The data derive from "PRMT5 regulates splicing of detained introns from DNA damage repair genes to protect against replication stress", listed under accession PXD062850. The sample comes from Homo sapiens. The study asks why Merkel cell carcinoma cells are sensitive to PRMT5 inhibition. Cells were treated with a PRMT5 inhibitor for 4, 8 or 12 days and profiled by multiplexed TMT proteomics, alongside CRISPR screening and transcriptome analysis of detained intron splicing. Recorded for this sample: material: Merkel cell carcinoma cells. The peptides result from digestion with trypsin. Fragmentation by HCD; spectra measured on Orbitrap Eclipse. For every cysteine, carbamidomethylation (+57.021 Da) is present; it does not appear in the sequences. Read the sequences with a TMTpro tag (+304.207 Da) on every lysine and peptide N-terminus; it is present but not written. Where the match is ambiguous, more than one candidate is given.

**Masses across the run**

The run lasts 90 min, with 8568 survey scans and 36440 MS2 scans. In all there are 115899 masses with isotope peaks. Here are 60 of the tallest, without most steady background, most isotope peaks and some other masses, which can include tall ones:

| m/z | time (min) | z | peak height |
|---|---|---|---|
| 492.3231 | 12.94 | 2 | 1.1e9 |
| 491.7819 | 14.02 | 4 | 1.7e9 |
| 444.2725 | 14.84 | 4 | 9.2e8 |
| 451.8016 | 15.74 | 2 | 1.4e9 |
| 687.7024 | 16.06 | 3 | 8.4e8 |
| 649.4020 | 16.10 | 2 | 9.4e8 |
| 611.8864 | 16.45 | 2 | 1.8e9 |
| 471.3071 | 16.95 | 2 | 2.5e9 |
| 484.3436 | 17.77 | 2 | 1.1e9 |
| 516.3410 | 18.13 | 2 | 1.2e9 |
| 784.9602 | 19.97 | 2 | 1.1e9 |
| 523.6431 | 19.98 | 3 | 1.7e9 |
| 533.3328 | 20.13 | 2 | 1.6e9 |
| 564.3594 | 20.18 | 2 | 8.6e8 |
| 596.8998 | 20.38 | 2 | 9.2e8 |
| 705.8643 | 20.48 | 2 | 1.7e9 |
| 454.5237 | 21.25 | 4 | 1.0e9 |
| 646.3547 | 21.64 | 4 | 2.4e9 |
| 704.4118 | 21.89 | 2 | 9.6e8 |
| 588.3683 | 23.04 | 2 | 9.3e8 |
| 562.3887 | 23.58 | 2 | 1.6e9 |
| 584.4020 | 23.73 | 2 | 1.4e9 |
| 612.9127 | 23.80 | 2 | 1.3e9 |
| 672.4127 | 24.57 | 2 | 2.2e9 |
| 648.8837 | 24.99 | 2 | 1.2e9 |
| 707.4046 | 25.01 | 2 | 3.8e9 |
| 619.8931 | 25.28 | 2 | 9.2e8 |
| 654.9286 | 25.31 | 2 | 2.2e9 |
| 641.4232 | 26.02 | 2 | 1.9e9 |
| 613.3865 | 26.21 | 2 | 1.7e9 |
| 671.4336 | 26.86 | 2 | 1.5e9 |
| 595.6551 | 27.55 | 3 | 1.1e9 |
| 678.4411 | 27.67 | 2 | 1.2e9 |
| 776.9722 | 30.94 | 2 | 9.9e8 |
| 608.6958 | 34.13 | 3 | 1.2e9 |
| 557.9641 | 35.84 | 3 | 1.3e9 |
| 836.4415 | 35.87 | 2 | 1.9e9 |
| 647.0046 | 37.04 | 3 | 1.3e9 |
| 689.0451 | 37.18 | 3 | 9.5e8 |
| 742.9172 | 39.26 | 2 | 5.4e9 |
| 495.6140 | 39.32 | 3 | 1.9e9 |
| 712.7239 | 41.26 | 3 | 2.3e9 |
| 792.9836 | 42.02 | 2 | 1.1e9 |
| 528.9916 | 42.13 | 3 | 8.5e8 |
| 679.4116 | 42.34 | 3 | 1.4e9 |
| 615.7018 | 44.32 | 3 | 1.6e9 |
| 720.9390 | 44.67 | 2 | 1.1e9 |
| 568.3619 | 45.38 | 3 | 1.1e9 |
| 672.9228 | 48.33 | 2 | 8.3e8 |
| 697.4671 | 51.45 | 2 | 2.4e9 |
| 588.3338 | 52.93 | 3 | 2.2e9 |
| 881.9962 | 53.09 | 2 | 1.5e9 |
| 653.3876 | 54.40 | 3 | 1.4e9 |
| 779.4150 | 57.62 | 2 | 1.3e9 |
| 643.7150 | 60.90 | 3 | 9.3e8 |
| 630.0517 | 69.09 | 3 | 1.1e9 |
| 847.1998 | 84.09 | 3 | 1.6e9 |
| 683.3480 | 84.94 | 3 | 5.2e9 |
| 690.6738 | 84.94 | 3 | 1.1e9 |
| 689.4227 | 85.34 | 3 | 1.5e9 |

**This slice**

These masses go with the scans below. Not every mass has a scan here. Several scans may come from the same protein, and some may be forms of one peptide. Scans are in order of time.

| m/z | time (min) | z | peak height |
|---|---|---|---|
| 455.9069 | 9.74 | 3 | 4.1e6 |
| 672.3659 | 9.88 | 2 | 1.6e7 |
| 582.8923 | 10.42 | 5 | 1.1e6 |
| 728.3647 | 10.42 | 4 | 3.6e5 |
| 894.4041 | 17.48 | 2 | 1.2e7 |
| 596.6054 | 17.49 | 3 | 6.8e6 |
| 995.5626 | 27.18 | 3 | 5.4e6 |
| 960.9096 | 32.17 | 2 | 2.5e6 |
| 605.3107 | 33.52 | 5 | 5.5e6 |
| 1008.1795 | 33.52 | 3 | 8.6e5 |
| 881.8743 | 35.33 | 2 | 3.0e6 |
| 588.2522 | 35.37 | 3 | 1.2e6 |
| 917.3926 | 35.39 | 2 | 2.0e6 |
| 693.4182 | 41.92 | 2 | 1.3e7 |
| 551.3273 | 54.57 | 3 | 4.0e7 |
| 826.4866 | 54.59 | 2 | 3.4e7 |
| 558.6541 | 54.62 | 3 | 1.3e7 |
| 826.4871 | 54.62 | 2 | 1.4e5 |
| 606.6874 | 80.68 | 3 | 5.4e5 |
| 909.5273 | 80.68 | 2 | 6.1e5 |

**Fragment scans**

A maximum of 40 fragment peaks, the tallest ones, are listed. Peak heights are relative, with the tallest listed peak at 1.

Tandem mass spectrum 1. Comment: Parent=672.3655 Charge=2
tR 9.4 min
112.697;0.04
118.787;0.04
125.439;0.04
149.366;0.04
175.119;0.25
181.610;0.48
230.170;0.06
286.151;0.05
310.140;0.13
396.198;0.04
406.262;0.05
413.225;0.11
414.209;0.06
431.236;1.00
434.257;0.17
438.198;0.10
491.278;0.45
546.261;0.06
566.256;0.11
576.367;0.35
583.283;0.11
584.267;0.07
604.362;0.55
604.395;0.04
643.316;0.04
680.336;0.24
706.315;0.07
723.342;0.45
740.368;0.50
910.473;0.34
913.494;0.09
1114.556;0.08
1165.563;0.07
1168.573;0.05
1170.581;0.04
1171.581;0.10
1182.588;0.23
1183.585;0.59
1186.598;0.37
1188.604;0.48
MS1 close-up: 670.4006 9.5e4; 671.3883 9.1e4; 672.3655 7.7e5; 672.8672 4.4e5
Ions assigned:
m/z 431.236: y3+
m/z 604.362: b3+
m/z 740.368: y6+
m/z 491.278: b2+
m/z 723.342: y6-NH3+
m/z 576.367: a3+
m/z 910.473: y8+
m/z 175.119: y1+
m/z 434.257: b1+
m/z 310.140: internal-PPD
m/z 566.256: internal-PPDQQ
m/z 413.225: y3-H2O+
m/z 438.198: internal-PPDQ
m/z 913.494: b6+
m/z 414.209: y3-NH3+
m/z 546.261: y4+
m/z 406.262: a1+
m/z 286.151: y2-NH3+
m/z 643.316: y5+
Leading candidate: EGIPPDQQR (99%)

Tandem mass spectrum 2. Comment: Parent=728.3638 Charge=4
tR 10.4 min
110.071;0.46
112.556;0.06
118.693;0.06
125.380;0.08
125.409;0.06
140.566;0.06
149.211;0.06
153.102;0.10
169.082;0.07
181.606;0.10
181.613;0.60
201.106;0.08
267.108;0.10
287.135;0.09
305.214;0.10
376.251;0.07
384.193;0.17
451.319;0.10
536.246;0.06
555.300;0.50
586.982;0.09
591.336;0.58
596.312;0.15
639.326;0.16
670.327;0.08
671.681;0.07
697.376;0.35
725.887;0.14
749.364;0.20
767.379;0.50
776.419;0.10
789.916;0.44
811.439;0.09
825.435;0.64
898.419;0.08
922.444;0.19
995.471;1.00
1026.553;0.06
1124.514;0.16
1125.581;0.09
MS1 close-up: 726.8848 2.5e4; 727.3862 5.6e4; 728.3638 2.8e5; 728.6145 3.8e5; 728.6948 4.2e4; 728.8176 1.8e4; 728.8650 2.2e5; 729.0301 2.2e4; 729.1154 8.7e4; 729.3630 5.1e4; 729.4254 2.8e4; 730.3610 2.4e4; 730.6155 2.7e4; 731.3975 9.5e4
Ions assigned:
m/z 995.471: y9+
m/z 825.435: b10++
m/z 591.336: b5++
m/z 767.379: y7+
m/z 555.300: y5+
m/z 110.071: Imm-H
m/z 789.916: b9++
m/z 697.376: b7++
m/z 749.364: b4+
m/z 384.193: y7++
m/z 1124.514: y10+
m/z 639.326: b12+++
m/z 596.312: b11+++
m/z 725.887: b8++
m/z 305.214: tag ion
m/z 267.108: internal-HE
m/z 898.419: y8+
m/z 670.327: y6+
m/z 376.251: b1+
m/z 671.681: b13+++
m/z 536.246: internal-PDSHV
Leading candidate: AEEDKPDGQAHEPMPDSHVGR (99%)

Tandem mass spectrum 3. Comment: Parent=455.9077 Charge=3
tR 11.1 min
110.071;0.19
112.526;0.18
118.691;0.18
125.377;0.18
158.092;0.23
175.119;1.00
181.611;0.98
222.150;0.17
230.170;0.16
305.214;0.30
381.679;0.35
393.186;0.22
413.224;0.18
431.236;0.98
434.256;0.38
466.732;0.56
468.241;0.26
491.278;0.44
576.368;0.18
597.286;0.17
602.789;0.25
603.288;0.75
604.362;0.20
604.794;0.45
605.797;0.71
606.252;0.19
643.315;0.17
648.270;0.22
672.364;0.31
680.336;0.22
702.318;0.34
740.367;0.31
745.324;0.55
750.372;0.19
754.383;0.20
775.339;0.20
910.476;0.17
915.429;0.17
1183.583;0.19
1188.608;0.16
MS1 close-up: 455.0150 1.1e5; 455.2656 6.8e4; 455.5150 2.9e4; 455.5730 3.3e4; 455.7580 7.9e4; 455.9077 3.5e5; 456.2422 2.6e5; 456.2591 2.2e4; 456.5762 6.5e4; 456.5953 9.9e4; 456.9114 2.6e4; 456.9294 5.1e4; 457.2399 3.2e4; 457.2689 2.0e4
Compared with scan 1, this peptide measures about 21.98 Da heavier. Recurring here: scan 1's b1+, b2+, b3+, y1+ and y3+.
Ions assigned:
m/z 175.119: y1+
m/z 431.236: y3+
m/z 466.732: y8++
m/z 745.324: y6-NH3+
m/z 491.278: b2+
m/z 434.256: b1+
m/z 381.679: y6++
m/z 305.214: tag ion
m/z 158.092: y1-NH3+
m/z 648.270: y5-NH3+
m/z 604.362: b3+
m/z 576.368: a3+
m/z 413.224: y3-H2O+
m/z 915.429: y8-NH3+
Leading candidate: EGIPPDQQR with a sodium ion in place of a proton (+21.982 Da); the site is not settled (90%)

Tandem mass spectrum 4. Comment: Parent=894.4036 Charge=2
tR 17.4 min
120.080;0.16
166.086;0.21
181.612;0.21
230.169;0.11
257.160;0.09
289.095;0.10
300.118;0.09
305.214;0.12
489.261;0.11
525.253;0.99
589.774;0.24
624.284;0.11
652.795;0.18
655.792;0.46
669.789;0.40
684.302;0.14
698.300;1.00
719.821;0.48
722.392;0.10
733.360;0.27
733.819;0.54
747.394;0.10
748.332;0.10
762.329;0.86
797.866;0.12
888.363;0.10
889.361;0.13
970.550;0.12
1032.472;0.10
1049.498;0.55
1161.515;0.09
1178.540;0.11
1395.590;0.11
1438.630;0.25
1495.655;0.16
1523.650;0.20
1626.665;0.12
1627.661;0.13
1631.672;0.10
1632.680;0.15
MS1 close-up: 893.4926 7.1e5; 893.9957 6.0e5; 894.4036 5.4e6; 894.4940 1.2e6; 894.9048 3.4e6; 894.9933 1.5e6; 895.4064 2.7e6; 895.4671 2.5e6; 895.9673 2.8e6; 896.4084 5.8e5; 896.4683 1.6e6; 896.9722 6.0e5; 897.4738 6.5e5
Ions assigned:
m/z 698.300: b9++
m/z 525.253: b6++
m/z 762.329: b11++
m/z 1049.498: b6+
m/z 733.819: b10++
m/z 669.789: b8++
m/z 733.360: b3-NH3+
m/z 589.774: b7++
m/z 166.086: y1+
m/z 1523.650: b11+
m/z 120.080: Imm-F
m/z 1495.655: a11+
m/z 305.214: tag ion
m/z 1178.540: b7+
m/z 1395.590: b9+
m/z 1032.472: b6-NH3+
m/z 722.392: a3+
m/z 289.095: internal-CGA
m/z 300.118: internal-PSD
m/z 1161.515: b7-NH3+
Leading candidate: RECPSDECGAGVF (99%)

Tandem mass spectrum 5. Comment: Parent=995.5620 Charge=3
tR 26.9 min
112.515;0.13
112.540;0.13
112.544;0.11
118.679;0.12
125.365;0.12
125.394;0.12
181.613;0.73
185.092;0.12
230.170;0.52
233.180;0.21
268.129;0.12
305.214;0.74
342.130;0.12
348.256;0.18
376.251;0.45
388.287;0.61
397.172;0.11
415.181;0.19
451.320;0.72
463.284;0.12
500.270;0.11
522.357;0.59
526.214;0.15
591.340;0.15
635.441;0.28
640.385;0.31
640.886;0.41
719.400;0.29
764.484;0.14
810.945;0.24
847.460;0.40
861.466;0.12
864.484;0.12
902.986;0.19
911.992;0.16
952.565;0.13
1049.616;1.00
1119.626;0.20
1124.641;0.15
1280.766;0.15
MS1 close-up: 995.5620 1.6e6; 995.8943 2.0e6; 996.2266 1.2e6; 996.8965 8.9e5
Ions assigned:
m/z 1049.616: y7+
m/z 305.214: tag ion
m/z 451.320: y1+
m/z 522.357: y2+
m/z 376.251: b1+
m/z 640.886: b6++ M+1
m/z 847.460: b5+
m/z 640.385: b6++
m/z 719.400: b4+
m/z 635.441: y3+
m/z 810.945: b9++
m/z 415.181: internal-PSTE
m/z 902.986: b11-H2O++
m/z 348.256: a1+
m/z 911.992: b11++
m/z 591.340: b3+
m/z 1124.641: y15-H2O++
m/z 764.484: y4+
m/z 952.565: y6+
m/z 185.092: internal-PS
m/z 342.130: internal-PED
m/z 463.284: b2+
m/z 861.466: b10++
Leading candidate: ASQQQKPEDTTIPSTELAK (99%)

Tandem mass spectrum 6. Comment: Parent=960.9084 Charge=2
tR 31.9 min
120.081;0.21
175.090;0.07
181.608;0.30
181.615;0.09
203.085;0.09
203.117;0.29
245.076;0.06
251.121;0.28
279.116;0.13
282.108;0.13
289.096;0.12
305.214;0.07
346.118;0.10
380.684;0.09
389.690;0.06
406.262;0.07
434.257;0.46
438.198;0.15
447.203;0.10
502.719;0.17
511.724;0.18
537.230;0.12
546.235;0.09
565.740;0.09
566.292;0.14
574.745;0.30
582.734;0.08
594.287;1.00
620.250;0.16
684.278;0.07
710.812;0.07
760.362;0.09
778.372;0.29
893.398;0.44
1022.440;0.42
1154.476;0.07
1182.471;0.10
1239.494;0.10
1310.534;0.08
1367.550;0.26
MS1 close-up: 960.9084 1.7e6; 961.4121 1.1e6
Ions assigned:
m/z 594.287: b2+
m/z 434.257: b1+
m/z 893.398: b5+
m/z 1022.440: b6+
m/z 778.372: b4+
m/z 251.121: internal-FM-CO
m/z 1367.550: b10+
m/z 120.081: Imm-F
m/z 566.292: a2+
m/z 279.116: internal-FM
m/z 289.096: internal-CGA
m/z 1239.494: b8+
m/z 346.118: internal-CGAG
m/z 1182.471: b7+
m/z 760.362: b4-H2O+
m/z 203.085: internal-MA
m/z 1310.534: b9+
m/z 305.214: tag ion
m/z 175.090: internal-MA-CO
m/z 1154.476: a7+
m/z 406.262: a1+
m/z 245.076: internal-DE
Leading candidate: ECPSDECGAGVFMAS (99%)

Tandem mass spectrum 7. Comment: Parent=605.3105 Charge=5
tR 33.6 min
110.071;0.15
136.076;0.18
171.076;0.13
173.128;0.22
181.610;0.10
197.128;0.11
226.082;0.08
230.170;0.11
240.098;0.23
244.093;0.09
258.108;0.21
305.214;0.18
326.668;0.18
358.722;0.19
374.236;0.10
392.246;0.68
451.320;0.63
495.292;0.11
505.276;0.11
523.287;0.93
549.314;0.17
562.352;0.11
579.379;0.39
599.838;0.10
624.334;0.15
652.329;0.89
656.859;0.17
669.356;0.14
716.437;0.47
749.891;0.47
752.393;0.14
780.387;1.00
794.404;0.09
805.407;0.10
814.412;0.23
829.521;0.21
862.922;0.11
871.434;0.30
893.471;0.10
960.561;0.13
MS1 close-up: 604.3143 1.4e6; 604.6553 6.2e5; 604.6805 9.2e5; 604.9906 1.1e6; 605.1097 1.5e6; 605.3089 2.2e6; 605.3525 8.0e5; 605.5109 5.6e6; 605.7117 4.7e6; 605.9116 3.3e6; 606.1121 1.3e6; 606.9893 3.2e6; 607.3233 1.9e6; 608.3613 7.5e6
Ions assigned:
m/z 780.387: b4+
m/z 523.287: b2+
m/z 652.329: b3+
m/z 392.246: b1+
m/z 451.320: y1+
m/z 716.437: y3+
m/z 749.891: y10++
m/z 579.379: y2+
m/z 871.434: y12++
m/z 814.412: y11++
m/z 240.098: internal-EQ-H2O
m/z 829.521: y4+
m/z 258.108: internal-EQ
m/z 358.722: y3++
m/z 305.214: tag ion
m/z 549.314: y6++
m/z 656.859: y8++
m/z 110.071: Imm-H
m/z 624.334: a3+
m/z 752.393: a4+
m/z 960.561: y5+
m/z 495.292: a2+
m/z 562.352: y2-NH3+
m/z 505.276: b2-H2O+
m/z 862.922: y12-NH3++
m/z 805.407: y11-H2O++
m/z 599.838: y7++
m/z 893.471: b5+
m/z 244.093: internal-NE
m/z 226.082: internal-NE-H2O
Leading candidate: SMEQLTSSLNEGENTHMIHQK (99%)

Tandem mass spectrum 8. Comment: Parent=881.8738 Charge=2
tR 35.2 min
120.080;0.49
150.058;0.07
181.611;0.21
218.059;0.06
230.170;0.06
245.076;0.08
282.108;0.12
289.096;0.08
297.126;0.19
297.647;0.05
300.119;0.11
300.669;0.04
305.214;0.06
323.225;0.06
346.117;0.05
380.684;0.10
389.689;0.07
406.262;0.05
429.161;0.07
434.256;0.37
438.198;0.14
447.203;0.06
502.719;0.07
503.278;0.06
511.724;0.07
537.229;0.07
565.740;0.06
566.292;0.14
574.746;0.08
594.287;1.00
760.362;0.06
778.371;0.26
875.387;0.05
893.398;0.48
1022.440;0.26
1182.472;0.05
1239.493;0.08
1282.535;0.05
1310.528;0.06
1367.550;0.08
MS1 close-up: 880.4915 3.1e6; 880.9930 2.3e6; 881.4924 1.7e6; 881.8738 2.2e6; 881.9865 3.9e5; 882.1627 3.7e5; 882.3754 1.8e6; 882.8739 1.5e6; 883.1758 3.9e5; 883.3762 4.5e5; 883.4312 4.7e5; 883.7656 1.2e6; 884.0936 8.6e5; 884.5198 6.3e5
Relative to scan 6, this peptide measures about 158.07 Da lighter. The peaks in common include that scan's b2+, b4+, b5+, b6+, b7+, b8+, b9+ and b10+.
Ions assigned:
m/z 594.287: b2+
m/z 120.080: Imm-F
m/z 893.398: b5+
m/z 434.256: b1+
m/z 1022.440: b6+
m/z 778.371: b4+
m/z 297.126: y2+
m/z 566.292: a2+
m/z 282.108: internal-PSD-H2O
m/z 300.119: internal-PSD
m/z 1367.550: b10+
m/z 289.096: internal-CGA
m/z 1239.493: b8+
m/z 245.076: internal-DE
m/z 150.058: y1+
m/z 429.161: internal-PSDE
m/z 218.059: internal-CG
m/z 305.214: tag ion
m/z 760.362: b4-H2O+
m/z 1310.528: b9+
m/z 406.262: a1+
m/z 1282.535: a9+
m/z 875.387: b5-H2O+
m/z 346.117: internal-CGAG
m/z 1182.472: b7+
Leading candidate: ECPSDECGAGVFM (99%)

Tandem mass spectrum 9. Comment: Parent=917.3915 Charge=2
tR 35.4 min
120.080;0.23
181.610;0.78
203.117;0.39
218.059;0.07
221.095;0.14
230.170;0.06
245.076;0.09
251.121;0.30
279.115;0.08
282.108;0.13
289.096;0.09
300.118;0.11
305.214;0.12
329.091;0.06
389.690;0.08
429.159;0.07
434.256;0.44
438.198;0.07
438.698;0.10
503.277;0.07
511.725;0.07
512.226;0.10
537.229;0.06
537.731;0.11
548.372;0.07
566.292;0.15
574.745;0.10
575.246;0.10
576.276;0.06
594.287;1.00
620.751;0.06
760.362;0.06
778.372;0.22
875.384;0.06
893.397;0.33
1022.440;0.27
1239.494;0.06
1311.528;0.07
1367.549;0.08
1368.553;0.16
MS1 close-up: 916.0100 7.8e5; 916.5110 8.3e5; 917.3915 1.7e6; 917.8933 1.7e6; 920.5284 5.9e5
Compared with scan 8, this peptide measures about 71.04 Da heavier. The peaks in common include that scan's b1+, b2+, b4+, b5+, b6+, b8+ and b10+. Shifted by that mass: scan 8's y1+ to 221.095 (y2+ here).
Ions assigned:
m/z 594.287: b2+
m/z 434.256: b1+
m/z 893.397: b5+
m/z 251.121: internal-FM-CO
m/z 1022.440: b6+
m/z 120.080: Imm-F
m/z 778.372: b4+
m/z 566.292: a2+
m/z 221.095: y2+
m/z 282.108: internal-PSD-H2O
m/z 305.214: tag ion
m/z 300.118: internal-PSD
m/z 289.096: internal-CGA
m/z 245.076: internal-DE
m/z 279.115: internal-FM
m/z 1367.549: b10+
m/z 429.159: internal-PSDE
m/z 218.059: internal-CG
m/z 760.362: b4-H2O+
m/z 576.276: b2-H2O+
m/z 1239.494: b8+
m/z 875.384: b5-H2O+
Leading candidate: ECPSDECGAGVFMA (99%)

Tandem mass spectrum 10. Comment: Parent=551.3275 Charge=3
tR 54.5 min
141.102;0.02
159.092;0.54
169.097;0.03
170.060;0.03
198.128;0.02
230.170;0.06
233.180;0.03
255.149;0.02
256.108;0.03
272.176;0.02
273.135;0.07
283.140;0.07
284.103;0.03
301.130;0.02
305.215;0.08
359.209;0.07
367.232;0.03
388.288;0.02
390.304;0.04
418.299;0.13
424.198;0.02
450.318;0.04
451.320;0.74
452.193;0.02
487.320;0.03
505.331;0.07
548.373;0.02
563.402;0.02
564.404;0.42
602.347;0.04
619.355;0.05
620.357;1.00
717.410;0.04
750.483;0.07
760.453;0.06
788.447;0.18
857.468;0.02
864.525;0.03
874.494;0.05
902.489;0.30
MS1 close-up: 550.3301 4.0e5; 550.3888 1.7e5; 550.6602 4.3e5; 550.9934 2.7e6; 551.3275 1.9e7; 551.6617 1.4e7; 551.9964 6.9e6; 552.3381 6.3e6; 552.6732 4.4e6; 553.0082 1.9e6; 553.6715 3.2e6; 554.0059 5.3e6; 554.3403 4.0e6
Ions assigned:
m/z 620.357: b3+
m/z 451.320: y1+
m/z 159.092: Imm-W
m/z 564.404: y2+
m/z 902.489: b6+
m/z 788.447: b5+
m/z 418.299: b1+
m/z 305.215: tag ion
m/z 273.135: internal-NW-CO
m/z 505.331: b2+
m/z 283.140: internal-PAN
m/z 750.483: y3+
m/z 760.453: a5+
m/z 874.494: a6+
m/z 390.304: a1+
m/z 602.347: b3-H2O+
m/z 717.410: b4+
m/z 367.232: y3-NH3++
m/z 169.097: internal-PA
m/z 487.320: b2-H2O+
m/z 864.525: y4+
m/z 301.130: internal-NW
m/z 141.102: internal-PA-CO
Leading candidate: LSDPANWLK (99%)

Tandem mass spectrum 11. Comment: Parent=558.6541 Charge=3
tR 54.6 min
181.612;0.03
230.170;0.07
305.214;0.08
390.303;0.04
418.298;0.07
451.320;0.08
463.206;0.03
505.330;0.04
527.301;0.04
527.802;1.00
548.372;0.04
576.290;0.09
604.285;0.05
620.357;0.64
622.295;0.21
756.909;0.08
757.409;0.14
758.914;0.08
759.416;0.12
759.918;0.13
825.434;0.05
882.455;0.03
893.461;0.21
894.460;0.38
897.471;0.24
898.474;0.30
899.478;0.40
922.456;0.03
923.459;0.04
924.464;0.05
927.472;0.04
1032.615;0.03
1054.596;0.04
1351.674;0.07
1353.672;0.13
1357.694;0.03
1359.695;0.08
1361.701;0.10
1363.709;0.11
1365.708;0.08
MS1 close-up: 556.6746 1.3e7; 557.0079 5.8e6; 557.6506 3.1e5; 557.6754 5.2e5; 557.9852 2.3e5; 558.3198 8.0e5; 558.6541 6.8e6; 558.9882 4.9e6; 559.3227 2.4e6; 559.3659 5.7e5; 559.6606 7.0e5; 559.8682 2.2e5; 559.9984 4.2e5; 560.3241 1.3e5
Ions assigned: none made
Leading candidate: no confident match

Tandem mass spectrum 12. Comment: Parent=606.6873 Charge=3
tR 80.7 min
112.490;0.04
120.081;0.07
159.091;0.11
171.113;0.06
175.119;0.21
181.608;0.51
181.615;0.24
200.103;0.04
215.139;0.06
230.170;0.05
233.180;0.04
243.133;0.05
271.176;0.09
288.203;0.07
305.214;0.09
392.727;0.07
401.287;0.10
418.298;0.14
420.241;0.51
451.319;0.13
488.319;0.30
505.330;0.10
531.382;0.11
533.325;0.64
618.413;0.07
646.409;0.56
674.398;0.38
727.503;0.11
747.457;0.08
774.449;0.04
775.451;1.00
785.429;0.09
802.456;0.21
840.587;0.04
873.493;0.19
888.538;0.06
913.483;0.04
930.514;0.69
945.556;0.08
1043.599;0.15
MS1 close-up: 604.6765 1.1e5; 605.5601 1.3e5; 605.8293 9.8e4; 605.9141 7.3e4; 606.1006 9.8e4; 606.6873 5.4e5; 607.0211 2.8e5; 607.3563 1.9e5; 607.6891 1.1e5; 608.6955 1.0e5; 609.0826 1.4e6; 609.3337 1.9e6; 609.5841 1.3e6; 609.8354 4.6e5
Ions assigned:
m/z 775.451: b4+
m/z 930.514: y8+
m/z 533.325: b2+
m/z 646.409: b3+
m/z 420.241: b1+
m/z 674.398: y5+
m/z 488.319: y4+
m/z 802.456: y6+
m/z 175.119: y1+
m/z 873.493: y7+
m/z 1043.599: y9+
m/z 159.091: Imm-W
m/z 401.287: y3+
m/z 505.330: a2+
m/z 271.176: y2-NH3+
m/z 305.214: tag ion
m/z 785.429: y6-NH3+
m/z 945.556: b6+
m/z 747.457: a4+
m/z 392.727: y6-H2O++
m/z 618.413: a3+
m/z 288.203: y2+
m/z 215.139: internal-LE-CO
m/z 888.538: b5+
m/z 171.113: internal-IG
m/z 243.133: internal-LE
m/z 200.103: internal-AQ
m/z 913.483: y8-NH3+
Leading candidate: DILEIGAQWSILR (99%)

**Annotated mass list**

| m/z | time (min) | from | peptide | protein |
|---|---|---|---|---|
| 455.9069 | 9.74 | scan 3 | EGIPPDQQR with a sodium ion in place of a proton (+21.982 Da) (unlocalised) | RPS27A (or a close relative) |
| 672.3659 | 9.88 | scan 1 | EGIPPDQQR | RPS27A (or a close relative) |
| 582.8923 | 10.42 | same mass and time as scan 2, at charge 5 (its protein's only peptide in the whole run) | AEEDKPDGQAHEPMPDSHVGR | ARHGEF10L (rests on one peptide) |
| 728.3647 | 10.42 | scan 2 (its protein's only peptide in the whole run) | AEEDKPDGQAHEPMPDSHVGR | ARHGEF10L (rests on one peptide) |
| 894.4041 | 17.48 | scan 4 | RECPSDECGAGVF | RPS27A |
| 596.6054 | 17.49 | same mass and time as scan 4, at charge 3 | RECPSDECGAGVF | RPS27A |
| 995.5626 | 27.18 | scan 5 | ASQQQKPEDTTIPSTELAK | PSMD8 |
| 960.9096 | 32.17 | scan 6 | ECPSDECGAGVFMAS | RPS27A |
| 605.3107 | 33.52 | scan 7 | SMEQLTSSLNEGENTHMIHQK | EFL1 |
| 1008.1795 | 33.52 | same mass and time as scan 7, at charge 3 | SMEQLTSSLNEGENTHMIHQK | EFL1 |
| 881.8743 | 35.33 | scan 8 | ECPSDECGAGVFM | RPS27A |
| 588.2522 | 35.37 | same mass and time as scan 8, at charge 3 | ECPSDECGAGVFM | RPS27A |
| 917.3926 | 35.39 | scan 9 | ECPSDECGAGVFMA | RPS27A |
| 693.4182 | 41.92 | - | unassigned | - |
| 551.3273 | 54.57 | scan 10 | LSDPANWLK | CDH2 |
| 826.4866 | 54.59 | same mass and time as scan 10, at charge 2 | LSDPANWLK | CDH2 |
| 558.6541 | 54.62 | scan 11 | unassigned | - |
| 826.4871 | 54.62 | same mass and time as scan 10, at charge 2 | LSDPANWLK | CDH2 |
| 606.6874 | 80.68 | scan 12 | DILEIGAQWSILR | PSMD8 |
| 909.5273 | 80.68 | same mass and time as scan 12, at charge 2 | DILEIGAQWSILR | PSMD8 |

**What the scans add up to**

- Scans 1, 3, 4, 6, 8 and 9: 5 peptides of Ubiquitin-ribosomal protein eS31 fusion protein (RPS27A, P62979). These scans cover residues 34-42 and 119-134 of its 156 residues. 1 of the peptides could also come from a close relative.
- Scans 5 and 12: 2 peptides of 26S proteasome non-ATPase regulatory subunit 8 (PSMD8, P48556). These scans cover residues 146-158 and 319-337 of its 350 residues.